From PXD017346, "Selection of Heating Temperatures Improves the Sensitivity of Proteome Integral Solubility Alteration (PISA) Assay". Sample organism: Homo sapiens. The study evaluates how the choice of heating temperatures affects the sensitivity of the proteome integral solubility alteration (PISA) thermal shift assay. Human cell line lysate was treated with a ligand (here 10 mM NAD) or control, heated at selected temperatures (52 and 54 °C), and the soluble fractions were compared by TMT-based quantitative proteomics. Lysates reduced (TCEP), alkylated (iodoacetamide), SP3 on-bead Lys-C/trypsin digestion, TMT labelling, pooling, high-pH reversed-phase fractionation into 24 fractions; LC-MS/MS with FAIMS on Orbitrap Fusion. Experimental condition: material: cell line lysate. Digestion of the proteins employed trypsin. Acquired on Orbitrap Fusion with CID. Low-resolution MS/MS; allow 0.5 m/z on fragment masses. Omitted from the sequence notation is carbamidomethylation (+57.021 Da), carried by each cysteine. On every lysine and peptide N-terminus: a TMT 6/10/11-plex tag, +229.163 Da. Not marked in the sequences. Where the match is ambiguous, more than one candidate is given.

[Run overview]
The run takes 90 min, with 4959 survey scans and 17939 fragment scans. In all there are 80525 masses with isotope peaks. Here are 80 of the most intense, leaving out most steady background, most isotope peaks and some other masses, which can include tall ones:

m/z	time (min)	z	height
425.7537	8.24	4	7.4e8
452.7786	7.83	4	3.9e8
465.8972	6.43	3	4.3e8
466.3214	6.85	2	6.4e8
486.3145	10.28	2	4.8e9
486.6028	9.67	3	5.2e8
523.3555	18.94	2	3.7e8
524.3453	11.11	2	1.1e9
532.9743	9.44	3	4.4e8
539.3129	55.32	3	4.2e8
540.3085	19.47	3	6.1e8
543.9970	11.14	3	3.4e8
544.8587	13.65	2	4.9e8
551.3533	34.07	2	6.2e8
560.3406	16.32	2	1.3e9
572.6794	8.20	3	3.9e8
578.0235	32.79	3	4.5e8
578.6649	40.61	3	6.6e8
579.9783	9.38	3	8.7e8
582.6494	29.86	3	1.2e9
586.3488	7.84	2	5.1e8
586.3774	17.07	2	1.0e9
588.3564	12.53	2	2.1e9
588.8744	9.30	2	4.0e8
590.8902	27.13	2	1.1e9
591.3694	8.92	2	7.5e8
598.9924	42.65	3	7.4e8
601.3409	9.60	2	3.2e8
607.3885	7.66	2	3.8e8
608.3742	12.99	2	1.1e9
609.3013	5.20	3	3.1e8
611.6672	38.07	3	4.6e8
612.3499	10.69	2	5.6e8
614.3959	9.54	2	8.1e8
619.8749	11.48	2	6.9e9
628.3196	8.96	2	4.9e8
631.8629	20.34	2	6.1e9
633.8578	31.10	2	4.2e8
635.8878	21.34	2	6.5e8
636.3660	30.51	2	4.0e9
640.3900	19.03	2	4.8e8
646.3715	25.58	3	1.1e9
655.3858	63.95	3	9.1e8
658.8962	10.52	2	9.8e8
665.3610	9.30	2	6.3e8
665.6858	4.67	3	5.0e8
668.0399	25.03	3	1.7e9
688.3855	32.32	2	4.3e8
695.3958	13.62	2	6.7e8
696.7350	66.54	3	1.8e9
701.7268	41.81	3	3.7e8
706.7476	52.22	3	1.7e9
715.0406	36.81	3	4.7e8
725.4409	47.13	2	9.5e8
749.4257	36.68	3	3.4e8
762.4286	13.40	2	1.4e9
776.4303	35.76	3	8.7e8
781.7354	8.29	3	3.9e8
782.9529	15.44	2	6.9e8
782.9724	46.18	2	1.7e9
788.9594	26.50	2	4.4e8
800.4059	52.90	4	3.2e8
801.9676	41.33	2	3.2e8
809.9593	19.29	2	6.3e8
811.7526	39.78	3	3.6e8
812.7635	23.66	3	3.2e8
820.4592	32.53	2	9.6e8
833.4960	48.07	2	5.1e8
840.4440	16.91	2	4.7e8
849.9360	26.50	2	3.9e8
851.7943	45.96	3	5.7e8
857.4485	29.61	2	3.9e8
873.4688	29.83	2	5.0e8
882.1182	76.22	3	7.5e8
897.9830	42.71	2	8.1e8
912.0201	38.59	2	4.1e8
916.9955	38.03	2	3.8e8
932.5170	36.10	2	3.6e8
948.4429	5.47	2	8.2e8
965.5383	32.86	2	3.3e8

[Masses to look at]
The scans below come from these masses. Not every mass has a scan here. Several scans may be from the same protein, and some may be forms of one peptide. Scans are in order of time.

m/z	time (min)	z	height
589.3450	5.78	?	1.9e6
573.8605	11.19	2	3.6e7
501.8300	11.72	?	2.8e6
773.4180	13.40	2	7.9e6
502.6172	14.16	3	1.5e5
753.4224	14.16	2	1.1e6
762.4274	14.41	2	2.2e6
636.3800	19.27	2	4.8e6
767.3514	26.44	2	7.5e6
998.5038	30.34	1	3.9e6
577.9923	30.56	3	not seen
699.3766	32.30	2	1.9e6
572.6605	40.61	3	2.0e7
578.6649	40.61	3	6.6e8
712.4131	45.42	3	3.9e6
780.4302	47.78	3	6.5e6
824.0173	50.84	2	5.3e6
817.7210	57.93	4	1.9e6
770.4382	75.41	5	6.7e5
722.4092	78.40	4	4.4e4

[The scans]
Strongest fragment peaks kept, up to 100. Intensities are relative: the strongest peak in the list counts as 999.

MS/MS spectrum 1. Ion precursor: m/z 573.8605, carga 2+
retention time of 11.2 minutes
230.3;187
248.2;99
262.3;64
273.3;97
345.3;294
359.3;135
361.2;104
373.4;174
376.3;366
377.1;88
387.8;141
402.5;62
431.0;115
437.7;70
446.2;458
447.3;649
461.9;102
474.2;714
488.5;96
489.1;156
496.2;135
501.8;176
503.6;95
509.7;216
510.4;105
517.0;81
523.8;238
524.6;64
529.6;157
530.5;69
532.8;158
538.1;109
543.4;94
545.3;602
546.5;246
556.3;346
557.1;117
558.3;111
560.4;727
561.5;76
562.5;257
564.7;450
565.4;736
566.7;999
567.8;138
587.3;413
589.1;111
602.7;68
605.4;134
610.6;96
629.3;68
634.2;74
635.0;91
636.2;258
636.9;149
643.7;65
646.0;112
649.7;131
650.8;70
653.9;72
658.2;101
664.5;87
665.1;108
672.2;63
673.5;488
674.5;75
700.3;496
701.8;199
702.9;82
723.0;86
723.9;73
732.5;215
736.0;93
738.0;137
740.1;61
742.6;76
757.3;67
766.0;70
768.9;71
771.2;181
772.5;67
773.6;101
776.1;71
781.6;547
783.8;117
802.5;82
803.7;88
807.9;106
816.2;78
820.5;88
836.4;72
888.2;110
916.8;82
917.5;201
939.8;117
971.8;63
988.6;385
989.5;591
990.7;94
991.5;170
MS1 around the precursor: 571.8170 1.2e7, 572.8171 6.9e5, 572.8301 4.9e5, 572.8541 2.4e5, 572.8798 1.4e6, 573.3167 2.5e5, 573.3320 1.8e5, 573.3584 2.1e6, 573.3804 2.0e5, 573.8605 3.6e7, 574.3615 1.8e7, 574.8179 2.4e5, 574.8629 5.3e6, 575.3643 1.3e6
Assigned peaks: no ion series assigned
Peptide: no reliable match

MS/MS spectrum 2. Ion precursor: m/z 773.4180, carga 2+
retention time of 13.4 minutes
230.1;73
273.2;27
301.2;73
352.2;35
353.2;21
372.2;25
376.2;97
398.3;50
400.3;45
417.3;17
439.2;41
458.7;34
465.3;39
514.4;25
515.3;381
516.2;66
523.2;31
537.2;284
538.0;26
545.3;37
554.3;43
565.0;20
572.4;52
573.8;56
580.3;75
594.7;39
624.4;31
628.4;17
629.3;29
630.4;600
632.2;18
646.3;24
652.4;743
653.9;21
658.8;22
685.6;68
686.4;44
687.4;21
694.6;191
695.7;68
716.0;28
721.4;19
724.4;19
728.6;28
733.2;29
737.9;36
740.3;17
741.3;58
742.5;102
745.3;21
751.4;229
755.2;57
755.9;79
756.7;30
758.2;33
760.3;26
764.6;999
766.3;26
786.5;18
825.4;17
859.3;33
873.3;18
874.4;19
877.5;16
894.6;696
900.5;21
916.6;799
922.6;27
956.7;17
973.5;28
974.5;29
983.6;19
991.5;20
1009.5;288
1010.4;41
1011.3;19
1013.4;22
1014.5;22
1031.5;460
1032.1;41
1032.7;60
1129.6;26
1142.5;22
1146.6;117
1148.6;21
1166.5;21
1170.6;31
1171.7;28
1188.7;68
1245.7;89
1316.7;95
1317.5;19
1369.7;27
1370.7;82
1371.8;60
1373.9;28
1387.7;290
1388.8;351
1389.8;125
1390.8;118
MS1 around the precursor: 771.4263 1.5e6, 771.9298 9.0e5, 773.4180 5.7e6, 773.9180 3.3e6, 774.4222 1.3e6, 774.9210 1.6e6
Assigned peaks: no ion series assigned
Peptide: unassigned

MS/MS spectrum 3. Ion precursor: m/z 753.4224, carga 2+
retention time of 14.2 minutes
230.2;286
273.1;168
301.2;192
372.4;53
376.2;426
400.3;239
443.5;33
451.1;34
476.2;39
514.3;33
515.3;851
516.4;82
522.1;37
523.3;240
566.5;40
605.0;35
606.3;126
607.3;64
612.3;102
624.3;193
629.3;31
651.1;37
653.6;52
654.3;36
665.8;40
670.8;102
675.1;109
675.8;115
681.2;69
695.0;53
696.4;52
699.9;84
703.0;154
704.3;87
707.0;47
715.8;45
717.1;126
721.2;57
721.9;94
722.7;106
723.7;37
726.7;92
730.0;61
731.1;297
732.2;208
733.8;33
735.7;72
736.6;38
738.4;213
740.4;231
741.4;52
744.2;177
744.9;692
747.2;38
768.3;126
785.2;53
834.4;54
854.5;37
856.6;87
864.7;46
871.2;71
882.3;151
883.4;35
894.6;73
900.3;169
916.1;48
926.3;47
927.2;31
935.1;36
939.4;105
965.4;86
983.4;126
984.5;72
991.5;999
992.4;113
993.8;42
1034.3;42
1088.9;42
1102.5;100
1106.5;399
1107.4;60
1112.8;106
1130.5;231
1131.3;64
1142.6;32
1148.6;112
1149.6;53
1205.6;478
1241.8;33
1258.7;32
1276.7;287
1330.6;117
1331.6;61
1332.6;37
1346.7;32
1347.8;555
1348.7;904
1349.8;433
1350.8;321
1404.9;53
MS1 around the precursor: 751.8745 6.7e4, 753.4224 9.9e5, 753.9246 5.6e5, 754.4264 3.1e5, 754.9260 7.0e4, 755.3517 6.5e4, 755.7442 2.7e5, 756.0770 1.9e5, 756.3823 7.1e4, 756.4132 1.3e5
Assigned peaks:
mz,ion
376.2,y1+
523.3,y2+
624.3,y3+
738.4,y4+
894.6,y6+
991.5,y7+
1106.5,y8+
1205.6,y9+
301.2,b1+
400.3,b2+
515.3,b3+
612.3,b4+
768.3,b6+
983.4,b8+
1130.5,b9+
606.3,y3-H2O+
965.4,b8-H2O+
273.1,a1+
740.4,a6+
854.5,a7+
744.2,p-H2O++
516.4,b3+ isotope
984.5,b8+ isotope
992.4,y7+ isotope
1107.4,y8+ isotope
Peptide: AVDD[Dehydrated]GVNTFK
Confidence in the match: highly likely
From: T-complex protein 1 subunit theta (CCT8, P50990)

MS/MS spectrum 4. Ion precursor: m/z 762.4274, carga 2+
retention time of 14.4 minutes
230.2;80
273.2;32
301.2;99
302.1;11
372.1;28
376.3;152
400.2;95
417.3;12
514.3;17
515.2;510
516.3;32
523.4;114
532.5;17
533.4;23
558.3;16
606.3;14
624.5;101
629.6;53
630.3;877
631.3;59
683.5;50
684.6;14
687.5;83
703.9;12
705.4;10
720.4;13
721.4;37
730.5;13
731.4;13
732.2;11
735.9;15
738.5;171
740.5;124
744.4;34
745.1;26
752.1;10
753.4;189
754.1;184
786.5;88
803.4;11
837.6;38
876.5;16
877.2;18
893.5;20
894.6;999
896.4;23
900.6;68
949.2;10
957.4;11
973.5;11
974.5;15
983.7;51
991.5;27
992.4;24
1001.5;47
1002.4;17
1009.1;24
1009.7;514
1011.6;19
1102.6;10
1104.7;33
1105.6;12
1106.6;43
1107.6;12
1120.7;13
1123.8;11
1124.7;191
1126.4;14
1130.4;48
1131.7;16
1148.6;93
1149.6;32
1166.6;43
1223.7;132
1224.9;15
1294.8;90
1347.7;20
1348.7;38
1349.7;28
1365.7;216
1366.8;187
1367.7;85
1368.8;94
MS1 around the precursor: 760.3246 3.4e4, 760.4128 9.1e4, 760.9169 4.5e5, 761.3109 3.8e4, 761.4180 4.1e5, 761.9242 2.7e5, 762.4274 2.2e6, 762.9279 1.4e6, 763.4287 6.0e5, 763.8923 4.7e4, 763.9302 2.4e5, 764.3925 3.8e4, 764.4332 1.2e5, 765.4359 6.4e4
Against scan 3, the neutral mass is about 18.01 Da heavier. Shared peaks include scan 3's b1+, b2+, b3+, y1+, y2+, y3+, y4+ and y6+. Moved by the same mass: scan 3's b4+ to 630.3, b6+ to 786.5, b8+ to 1001.5, b9+ to 1148.6, y7+ to 1009.7.
Assigned peaks:
mz,ion
376.3,y1+
523.4,y2+
624.5,y3+
738.5,y4+
837.6,y5+
894.6,y6+
1009.7,y7+
1124.7,y8+
1223.7,y9+
301.2,b1+
400.2,b2+
515.2,b3+
630.3,b4+
687.5,b5+
786.5,b6+
900.6,b7+
1001.5,b8+
1148.6,b9+
721.4,y4-NH3+
991.5,y7-H2O+
1106.6,y8-H2O+
983.7,b8-H2O+
1130.4,b9-H2O+
273.2,a1+
753.4,p-H2O++
516.3,b3+ isotope
631.3,b4+ isotope
1002.4,b8+ isotope
1149.6,b9+ isotope
1224.9,y9+ isotope
Peptide: AVDDGVNTFK
Confidence in the match: almost certain
From: T-complex protein 1 subunit theta (CCT8, P50990)

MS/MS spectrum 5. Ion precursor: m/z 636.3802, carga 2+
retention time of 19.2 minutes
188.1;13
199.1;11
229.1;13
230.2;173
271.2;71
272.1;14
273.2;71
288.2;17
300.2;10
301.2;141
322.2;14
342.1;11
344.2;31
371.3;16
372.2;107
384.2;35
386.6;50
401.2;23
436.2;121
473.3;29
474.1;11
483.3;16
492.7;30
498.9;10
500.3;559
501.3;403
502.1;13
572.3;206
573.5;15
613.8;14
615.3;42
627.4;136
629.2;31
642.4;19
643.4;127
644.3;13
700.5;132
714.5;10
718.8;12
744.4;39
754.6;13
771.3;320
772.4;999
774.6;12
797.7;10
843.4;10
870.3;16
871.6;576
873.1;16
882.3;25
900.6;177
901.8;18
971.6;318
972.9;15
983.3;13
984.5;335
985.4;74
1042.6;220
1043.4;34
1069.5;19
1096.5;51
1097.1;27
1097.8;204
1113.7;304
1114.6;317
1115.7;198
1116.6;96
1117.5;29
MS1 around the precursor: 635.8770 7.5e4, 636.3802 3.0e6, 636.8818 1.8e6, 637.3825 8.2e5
Assigned peaks:
mz,ion
401.2,y3+
500.3,y4+
629.2,y5+
700.5,y6+
771.3,y7+
900.6,y8+
971.6,y9+
301.2,b1+
372.2,b2+
572.3,b4+
643.4,b5+
772.4,b6+
871.6,b7+
984.5,b8+
1097.8,b9+
271.2,y2-NH3+
384.2,y3-NH3+
882.3,y8-H2O+
273.2,a1+
344.2,a2+
473.3,a3+
615.3,a5+
744.4,a6+
627.4,p-H2O++
573.5,b4+ isotope
644.3,b5+ isotope
901.8,y8+ isotope
985.4,b8+ isotope
Peptide: AAEAAEVILR
Confidence in the match: almost certain
From: T-complex protein 1 subunit beta (CCT2, P78371)

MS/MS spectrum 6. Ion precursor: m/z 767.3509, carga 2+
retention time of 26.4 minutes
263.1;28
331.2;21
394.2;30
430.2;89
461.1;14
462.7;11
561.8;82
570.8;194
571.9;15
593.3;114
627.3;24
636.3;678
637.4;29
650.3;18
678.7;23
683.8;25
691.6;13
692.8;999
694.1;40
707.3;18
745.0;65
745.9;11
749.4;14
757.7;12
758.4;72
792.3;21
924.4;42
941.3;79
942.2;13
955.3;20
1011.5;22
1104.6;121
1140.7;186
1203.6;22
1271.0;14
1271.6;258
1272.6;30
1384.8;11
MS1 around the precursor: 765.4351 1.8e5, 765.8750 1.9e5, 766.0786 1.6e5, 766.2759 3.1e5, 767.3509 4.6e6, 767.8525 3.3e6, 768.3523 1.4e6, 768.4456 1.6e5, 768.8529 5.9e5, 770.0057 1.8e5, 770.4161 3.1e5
Assigned peaks:
mz,ion
263.1,y2+
394.2,y3+
941.3,y9+
1104.6,y10+
1203.6,y11+
331.2,b1+
430.2,b2+
593.3,b3+
924.4,b7+
1011.5,b8+
1140.7,b9+
1271.6,b10+
758.4,p-H2O++
942.2,y9+ isotope
1272.6,b10+ isotope
Peptide: TVYGGGCSEMLM
Confidence in the match: almost certain
From: T-complex protein 1 subunit beta (CCT2, P78371)

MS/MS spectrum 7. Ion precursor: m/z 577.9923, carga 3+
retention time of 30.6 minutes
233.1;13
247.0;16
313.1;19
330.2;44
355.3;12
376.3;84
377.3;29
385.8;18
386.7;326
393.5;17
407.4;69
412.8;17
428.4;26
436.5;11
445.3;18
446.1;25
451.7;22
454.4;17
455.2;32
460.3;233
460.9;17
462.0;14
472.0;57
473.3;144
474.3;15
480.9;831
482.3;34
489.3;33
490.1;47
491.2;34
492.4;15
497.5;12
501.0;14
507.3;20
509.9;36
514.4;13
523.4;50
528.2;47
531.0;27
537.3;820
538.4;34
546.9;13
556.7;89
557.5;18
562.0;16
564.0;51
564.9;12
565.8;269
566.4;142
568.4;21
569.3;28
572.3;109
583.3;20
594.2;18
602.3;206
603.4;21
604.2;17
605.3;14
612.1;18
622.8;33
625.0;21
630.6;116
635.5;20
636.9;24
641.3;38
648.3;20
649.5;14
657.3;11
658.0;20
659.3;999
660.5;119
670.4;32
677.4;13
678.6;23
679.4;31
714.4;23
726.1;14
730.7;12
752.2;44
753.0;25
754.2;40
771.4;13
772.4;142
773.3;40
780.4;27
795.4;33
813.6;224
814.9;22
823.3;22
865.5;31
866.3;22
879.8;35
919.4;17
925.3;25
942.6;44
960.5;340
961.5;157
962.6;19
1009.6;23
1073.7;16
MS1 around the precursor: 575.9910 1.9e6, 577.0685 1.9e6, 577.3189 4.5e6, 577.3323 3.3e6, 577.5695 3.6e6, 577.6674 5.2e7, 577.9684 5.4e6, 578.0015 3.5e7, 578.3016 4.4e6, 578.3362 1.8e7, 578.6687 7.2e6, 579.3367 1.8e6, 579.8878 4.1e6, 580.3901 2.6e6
Assigned peaks:
mz,ion
376.3,y1+
473.3,y2+
602.3,y3+
659.3,y4+
330.2,y4++
772.4,y5+
386.7,y5++
460.3,y6++
509.9,y7++
714.4,b4+
813.6,b5+
960.5,b6+
480.9,b6++
537.3,b7++
630.6,b9++
641.3,y4-H2O+
556.7,b8-H2O++
428.4,a2+
572.3,p-H2O+++
377.3,y1+ isotope
474.3,y2+ isotope
603.4,y3+ isotope
660.5,y4+ isotope
773.3,y5+ isotope
961.5,b6+ isotope
Peptide: LIEEVM[Oxidation]IGED[Dehydrated]K
Confidence in the match: highly likely
From: T-complex protein 1 subunit beta (CCT2, P78371)

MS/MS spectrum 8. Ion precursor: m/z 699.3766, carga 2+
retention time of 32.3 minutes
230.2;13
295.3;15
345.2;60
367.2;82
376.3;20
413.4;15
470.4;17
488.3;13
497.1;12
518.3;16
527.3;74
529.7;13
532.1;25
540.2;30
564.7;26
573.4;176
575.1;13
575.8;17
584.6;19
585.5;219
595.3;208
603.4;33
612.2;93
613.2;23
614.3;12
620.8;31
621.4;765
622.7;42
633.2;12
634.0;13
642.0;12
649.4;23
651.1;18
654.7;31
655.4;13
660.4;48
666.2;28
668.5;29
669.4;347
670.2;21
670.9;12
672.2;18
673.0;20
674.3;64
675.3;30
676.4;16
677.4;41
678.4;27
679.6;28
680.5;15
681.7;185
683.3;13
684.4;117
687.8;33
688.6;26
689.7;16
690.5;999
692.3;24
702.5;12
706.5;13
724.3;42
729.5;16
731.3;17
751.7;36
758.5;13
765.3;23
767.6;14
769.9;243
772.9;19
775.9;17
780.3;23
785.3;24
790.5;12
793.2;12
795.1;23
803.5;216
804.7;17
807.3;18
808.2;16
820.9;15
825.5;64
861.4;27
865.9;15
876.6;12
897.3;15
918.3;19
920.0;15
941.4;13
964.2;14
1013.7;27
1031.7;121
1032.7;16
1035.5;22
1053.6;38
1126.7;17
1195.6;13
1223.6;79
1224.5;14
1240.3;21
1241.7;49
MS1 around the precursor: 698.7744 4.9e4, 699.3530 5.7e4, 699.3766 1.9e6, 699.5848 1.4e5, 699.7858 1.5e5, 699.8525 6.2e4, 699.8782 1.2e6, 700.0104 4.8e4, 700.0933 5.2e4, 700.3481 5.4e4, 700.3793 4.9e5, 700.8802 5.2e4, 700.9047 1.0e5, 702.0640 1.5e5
Assigned peaks:
mz,ion
803.5,y7+
1031.7,y9+
367.2,b1+
595.3,b3+
724.3,b4+
1223.6,b9+
1013.7,y9-H2O+
690.5,p-H2O++
1032.7,y9+ isotope
1224.5,b9+ isotope
Peptide: DIDEVSSLLR, carrying a sodium ion in place of a proton (+21.982 Da) at an undetermined site
Confidence in the match: highly likely
From: T-complex protein 1 subunit theta (CCT8, P50990)

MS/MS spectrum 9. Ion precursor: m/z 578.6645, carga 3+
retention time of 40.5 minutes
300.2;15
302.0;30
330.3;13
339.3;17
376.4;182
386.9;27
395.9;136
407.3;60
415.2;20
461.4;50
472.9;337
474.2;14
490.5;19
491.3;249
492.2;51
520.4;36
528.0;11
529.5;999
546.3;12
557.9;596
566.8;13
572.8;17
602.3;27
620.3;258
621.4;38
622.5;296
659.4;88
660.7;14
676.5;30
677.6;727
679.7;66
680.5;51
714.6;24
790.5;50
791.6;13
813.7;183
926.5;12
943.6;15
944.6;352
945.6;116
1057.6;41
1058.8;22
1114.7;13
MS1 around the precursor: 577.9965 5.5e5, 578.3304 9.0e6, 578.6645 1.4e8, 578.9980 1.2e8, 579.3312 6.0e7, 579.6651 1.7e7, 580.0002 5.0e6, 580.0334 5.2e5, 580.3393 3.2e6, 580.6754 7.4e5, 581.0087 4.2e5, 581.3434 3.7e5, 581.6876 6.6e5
Compared with scan 7, this peptide measures about 2.02 Da heavier. The peaks in common include scan 7's b4+, b5+ and y1+.
Assigned peaks:
mz,ion
376.4,y1+
491.3,y2+
620.3,y3+
677.6,y4+
790.5,y5+
395.9,y5++
461.4,y6++
714.6,b4+
813.7,b5+
407.3,b5++
944.6,b6+
472.9,b6++
1057.6,b7+
529.5,b7++
1114.7,b8+
557.9,b8++
622.5,b9++
602.3,y3-H2O+
659.4,y4-H2O+
386.9,y5-H2O++
520.4,b7-H2O++
492.2,y2+ isotope
621.4,y3+ isotope
791.6,y5+ isotope
945.6,b6+ isotope
1058.8,b7+ isotope
Peptide: LIEEVMIGEDK
Confidence in the match: almost certain
From: T-complex protein 1 subunit beta (CCT2, P78371)

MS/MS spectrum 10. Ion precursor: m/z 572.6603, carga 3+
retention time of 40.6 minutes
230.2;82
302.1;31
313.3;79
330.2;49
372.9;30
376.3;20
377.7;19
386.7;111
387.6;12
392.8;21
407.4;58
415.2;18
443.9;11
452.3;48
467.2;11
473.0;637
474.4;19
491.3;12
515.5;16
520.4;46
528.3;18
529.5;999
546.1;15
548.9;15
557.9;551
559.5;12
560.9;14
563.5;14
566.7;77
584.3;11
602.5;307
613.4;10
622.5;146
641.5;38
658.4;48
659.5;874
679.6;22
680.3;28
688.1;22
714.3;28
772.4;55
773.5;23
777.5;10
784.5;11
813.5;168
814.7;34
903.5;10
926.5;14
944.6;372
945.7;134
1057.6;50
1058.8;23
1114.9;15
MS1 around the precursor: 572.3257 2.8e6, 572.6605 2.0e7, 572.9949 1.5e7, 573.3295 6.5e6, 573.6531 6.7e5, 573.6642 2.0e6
Relative to scan 7, this peptide measures about 16.00 Da lighter. Recurring here: scan 7's b4+, b5+, y3+, y4+, y4++, y5+ and y5++. Moved by the same mass, divided by the ion's charge: scan 7's b6+ to 944.6, b6++ to 473.0, b7++ to 529.5, y6++ to 452.3.
Assigned peaks:
mz,ion
602.5,y3+
659.5,y4+
330.2,y4++
772.4,y5+
386.7,y5++
452.3,y6++
714.3,b4+
813.5,b5+
407.4,b5++
944.6,b6+
473.0,b6++
1057.6,b7+
529.5,b7++
557.9,b8++
520.4,b7-H2O++
773.5,y5+ isotope
814.7,b5+ isotope
945.7,b6+ isotope
1058.8,b7+ isotope
Peptide: LIEEVMIGE[Dehydrated]DK
Confidence in the match: about even
Also possible: LIEEVMIGED[Dehydrated]K (less likely)
The fragments leave the site open.
From: T-complex protein 1 subunit beta (CCT2, P78371)

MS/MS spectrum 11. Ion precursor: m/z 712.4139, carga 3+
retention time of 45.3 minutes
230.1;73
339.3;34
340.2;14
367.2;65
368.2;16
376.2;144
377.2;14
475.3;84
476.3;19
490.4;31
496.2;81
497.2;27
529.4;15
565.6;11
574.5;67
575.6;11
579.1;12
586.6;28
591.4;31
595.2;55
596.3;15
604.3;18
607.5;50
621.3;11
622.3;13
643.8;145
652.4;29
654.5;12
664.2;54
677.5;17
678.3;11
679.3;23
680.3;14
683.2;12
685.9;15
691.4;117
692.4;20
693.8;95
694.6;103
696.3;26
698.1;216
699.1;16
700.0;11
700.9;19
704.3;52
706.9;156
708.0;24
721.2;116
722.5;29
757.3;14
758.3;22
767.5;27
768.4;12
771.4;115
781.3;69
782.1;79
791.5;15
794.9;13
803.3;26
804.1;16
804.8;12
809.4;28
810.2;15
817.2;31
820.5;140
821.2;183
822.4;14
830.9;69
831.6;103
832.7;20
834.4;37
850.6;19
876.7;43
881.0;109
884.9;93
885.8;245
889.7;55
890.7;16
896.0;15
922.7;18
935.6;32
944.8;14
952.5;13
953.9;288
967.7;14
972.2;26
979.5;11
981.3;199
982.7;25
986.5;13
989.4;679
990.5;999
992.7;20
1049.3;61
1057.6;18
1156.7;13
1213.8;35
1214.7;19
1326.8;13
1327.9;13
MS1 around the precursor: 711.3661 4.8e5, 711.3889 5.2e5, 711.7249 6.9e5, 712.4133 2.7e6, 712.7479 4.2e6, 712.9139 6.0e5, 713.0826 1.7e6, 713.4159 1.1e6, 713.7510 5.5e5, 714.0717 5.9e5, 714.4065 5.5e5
Assigned peaks: no ion series assigned
Peptide: unknown

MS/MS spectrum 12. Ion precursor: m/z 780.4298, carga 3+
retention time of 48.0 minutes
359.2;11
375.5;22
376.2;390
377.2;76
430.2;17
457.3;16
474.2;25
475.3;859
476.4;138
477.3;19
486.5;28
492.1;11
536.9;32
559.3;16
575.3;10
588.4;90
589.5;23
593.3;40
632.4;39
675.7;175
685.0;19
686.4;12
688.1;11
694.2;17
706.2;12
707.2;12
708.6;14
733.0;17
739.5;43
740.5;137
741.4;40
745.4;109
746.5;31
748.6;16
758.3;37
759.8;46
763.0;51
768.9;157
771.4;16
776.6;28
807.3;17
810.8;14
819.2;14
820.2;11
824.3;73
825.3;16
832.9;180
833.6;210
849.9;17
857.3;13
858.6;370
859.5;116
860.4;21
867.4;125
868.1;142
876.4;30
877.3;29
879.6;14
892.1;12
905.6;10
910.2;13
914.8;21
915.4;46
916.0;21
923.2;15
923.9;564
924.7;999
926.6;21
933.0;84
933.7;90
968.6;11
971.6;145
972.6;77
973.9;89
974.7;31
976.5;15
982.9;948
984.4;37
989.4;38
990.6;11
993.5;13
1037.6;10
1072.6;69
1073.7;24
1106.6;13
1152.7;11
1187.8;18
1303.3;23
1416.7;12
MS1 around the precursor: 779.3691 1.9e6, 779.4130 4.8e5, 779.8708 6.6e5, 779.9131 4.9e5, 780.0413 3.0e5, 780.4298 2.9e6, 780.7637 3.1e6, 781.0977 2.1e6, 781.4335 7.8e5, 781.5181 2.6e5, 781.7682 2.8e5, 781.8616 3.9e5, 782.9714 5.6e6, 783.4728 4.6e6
Assigned peaks:
mz,ion
376.2,y1+
475.3,y2+
588.4,y3+
776.6,y5+
632.4,b4+
745.4,b5+
858.6,b6+
971.6,b7+
1072.6,b8+
536.9,b8++
832.9,b13++
876.4,b14++
933.0,b15++
982.9,b16++
867.4,b14-H2O++
973.9,b16-H2O++
675.7,y4+ or y10-H2O++
923.9,b15-H2O++ or y6+
377.2,y1+ isotope
476.4,y2+ isotope
589.5,y3+ isotope
746.5,b5+ isotope
859.5,b6+ isotope
972.6,b7+ isotope
1073.7,b8+ isotope
Peptide: EASDIILTDDNFTSIVK
Confidence in the match: almost certain
From: Plasma membrane calcium-transporting ATPase 1 (ATP2B1, P20020) (or a close relative)

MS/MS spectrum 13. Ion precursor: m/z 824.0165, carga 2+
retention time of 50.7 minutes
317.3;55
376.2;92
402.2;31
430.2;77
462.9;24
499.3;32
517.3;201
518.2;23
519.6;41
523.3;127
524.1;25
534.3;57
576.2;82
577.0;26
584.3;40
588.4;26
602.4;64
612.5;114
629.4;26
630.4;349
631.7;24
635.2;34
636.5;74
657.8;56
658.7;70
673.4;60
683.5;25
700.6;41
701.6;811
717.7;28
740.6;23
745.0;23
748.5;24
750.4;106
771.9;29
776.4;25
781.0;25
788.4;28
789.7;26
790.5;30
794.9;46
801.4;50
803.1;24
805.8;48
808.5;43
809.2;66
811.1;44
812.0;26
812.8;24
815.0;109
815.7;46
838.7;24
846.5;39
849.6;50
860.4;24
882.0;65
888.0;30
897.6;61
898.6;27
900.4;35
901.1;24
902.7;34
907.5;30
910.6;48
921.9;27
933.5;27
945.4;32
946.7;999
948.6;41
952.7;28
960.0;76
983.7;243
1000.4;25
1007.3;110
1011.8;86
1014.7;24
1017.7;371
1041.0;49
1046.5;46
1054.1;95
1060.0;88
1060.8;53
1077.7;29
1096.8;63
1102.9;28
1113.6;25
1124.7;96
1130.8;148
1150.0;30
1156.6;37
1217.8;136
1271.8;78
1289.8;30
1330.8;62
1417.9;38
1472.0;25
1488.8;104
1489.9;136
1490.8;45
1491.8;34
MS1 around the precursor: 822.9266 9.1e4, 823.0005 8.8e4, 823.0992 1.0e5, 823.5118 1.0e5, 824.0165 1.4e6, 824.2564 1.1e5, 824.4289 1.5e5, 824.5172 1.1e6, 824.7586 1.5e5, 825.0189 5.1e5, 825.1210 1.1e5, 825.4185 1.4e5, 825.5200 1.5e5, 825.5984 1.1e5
Assigned peaks:
mz,ion
376.2,y1+
523.3,y2+
636.5,y3+
750.4,y4+
849.6,y5+
946.7,y6+
1017.7,y7+
1130.8,y8+
1217.8,y9+
1330.8,y10+
317.3,b1+
430.2,b2+
517.3,b3+
630.4,b4+
701.6,b5+
897.6,b7+
1011.8,b8+
1124.7,b9+
1271.8,b10+
612.5,b4-H2O+
683.5,b5-H2O+
602.4,a4+
983.7,a8+
815.0,p-H2O++
518.2,b3+ isotope
524.1,y2+ isotope
898.6,b7+ isotope
Peptide: SLSLAPVNIFK
Confidence in the match: almost certain
From: T-complex protein 1 subunit beta (CCT2, P78371)

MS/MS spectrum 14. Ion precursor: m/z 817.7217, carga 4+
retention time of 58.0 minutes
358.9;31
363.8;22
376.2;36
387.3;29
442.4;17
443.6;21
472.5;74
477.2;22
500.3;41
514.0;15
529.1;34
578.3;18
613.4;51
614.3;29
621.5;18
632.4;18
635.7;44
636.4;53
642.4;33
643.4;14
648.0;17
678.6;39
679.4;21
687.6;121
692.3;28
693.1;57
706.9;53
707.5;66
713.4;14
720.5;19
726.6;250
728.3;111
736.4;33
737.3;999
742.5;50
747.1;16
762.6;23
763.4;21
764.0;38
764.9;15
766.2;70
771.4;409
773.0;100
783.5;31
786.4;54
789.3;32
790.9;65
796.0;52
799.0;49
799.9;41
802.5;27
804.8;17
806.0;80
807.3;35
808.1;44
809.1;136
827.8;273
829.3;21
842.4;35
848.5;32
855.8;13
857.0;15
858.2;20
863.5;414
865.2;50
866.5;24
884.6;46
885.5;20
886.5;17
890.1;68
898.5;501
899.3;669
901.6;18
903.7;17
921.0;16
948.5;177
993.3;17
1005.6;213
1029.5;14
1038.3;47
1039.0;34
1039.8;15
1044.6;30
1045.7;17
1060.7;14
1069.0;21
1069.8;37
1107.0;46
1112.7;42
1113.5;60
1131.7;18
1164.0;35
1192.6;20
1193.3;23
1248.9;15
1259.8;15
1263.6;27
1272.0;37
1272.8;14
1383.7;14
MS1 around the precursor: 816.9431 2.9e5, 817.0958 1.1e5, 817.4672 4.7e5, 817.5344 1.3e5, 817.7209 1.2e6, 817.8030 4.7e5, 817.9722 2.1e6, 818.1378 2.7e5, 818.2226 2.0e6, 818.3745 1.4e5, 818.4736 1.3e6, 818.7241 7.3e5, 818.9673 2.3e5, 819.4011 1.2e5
Assigned peaks:
mz,ion
376.2,y1+
771.4,y12++
827.8,y13++
863.5,y14++
898.5,y15++
948.5,y16++
1005.6,y17++
1112.7,y19++
500.3,b3+
613.4,b4+
726.6,b5+
783.5,b6+
884.6,b7+
1044.6,b8+
687.6,b11++
737.3,b12++
866.5,b7-H2O+
885.5,b7+ isotope
1045.7,b8+ isotope
Peptide: AAQLIGTCSQNVAAIQEQVLGLGALRK
Confidence in the match: almost certain
From: Hsp70-binding protein 1 (HSPBP1, Q9NZL4)

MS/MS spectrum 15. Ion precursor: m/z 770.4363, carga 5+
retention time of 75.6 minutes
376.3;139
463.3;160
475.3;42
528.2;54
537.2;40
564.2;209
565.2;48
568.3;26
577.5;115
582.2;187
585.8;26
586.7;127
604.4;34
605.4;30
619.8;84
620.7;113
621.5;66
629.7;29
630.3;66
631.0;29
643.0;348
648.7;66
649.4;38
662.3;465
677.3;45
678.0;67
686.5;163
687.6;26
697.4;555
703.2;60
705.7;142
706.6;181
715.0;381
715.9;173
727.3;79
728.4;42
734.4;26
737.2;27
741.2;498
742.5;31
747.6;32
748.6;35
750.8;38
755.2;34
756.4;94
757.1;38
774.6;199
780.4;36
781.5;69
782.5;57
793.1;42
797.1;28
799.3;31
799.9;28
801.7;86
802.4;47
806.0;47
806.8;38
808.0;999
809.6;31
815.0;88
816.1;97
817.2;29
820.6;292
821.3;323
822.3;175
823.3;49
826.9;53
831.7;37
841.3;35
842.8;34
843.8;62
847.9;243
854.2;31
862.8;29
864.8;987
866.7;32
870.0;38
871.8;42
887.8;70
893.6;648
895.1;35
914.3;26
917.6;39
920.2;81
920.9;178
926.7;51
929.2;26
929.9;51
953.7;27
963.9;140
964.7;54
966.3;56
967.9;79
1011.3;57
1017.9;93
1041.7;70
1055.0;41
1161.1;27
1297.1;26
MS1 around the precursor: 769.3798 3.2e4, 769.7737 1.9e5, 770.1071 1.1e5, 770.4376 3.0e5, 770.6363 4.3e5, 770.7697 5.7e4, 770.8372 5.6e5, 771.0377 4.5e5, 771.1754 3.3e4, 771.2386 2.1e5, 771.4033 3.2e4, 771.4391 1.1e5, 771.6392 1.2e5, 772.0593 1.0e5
Assigned peaks:
mz,ion
376.3,y1+
463.3,y2+
564.2,y3+
715.0,y11++
815.0,y13++
686.5,b2+
662.3,b8++
816.1,b11++
963.9,b14-H2O++
565.2,y3+ isotope
687.6,b2+ isotope
Peptide: KVPEPEAIPPNILSYLVTGISVNCAYTSK
Confidence in the match: almost certain
From: Plasma membrane calcium-transporting ATPase 1 (ATP2B1, P20020)

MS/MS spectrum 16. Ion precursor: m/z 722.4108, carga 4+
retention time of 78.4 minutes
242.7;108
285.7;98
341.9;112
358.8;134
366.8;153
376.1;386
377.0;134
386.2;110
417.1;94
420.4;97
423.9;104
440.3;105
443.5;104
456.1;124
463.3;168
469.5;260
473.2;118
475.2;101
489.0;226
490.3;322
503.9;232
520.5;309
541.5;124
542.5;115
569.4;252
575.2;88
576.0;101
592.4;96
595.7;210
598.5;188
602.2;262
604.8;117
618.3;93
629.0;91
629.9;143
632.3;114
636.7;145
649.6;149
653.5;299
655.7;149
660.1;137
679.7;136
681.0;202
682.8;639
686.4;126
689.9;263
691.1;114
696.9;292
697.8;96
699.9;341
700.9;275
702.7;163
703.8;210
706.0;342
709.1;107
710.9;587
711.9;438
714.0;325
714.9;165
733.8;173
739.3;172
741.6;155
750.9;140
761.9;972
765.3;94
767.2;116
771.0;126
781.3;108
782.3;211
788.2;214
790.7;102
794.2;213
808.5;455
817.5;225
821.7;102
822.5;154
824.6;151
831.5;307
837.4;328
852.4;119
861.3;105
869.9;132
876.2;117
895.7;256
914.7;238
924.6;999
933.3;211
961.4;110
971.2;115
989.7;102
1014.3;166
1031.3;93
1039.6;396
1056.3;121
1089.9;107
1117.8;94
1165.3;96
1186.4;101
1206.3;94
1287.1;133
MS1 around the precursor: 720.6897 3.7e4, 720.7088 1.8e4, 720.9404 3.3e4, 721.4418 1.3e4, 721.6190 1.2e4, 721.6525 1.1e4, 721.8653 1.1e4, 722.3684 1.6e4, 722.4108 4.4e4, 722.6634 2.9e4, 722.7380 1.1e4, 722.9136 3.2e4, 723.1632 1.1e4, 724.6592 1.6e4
Assigned peaks:
mz,ion
376.1,y1+
490.3,y2+
653.5,y3+
876.2,y12++
569.4,b3+
761.9,b11++
1117.8,b17++
520.5,y6++ or b7++
1039.6,b7+ or y6+
377.0,y1+ isotope
Peptide: ILLLQNDPCLLPEVCLLYNK
Confidence in the match: almost certain
From: Zinc finger CCCH-type antiviral protein 1-like (ZC3HAV1L, Q96H79)

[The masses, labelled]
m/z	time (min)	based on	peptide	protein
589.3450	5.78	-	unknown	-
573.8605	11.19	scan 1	unknown	-
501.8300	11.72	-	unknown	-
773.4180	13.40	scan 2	unknown	-
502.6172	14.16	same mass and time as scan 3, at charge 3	AVDD[Dehydrated]GVNTFK	CCT8
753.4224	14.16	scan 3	AVDD[Dehydrated]GVNTFK	CCT8
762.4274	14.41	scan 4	AVDDGVNTFK	CCT8
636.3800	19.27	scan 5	AAEAAEVILR	CCT2
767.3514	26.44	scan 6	TVYGGGCSEMLM	CCT2
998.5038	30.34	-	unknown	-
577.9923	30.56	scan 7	LIEEVM[Oxidation]IGED[Dehydrated]K	CCT2
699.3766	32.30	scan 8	DIDEVSSLLR with a sodium ion in place of a proton (+21.982 Da) (unlocalised)	CCT8
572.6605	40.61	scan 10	LIEEVMIGE[Dehydrated]DK (site uncertain)	CCT2
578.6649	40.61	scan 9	LIEEVMIGEDK	CCT2
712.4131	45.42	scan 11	unknown	-
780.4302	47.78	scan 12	EASDIILTDDNFTSIVK	ATP2B1 (or a close relative)
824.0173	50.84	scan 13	SLSLAPVNIFK	CCT2
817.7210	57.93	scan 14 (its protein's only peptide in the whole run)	AAQLIGTCSQNVAAIQEQVLGLGALRK	HSPBP1 (rests on one peptide)
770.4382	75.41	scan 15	KVPEPEAIPPNILSYLVTGISVNCAYTSK	ATP2B1
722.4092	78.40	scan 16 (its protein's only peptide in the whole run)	ILLLQNDPCLLPEVCLLYNK	ZC3HAV1L (rests on one peptide)

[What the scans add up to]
- Scans 3, 4 and 8: 2 peptides of T-complex protein 1 subunit theta (CCT8, P50990). These scans cover residues 156-165 and 391-400 of its 548 residues.
- Scans 5, 6, 7, 9, 10 and 13: 4 peptides of T-complex protein 1 subunit beta (CCT2, P78371). These scans cover residues 3-13, 348-358, 406-417 and 507-516 of its 535 residues.
- Scans 12 and 15: 2 peptides of Plasma membrane calcium-transporting ATPase 1 (ATP2B1, P20020). These scans cover residues 499-527 and 824-840 of its 1220 residues. 1 of the peptides could also come from a close relative.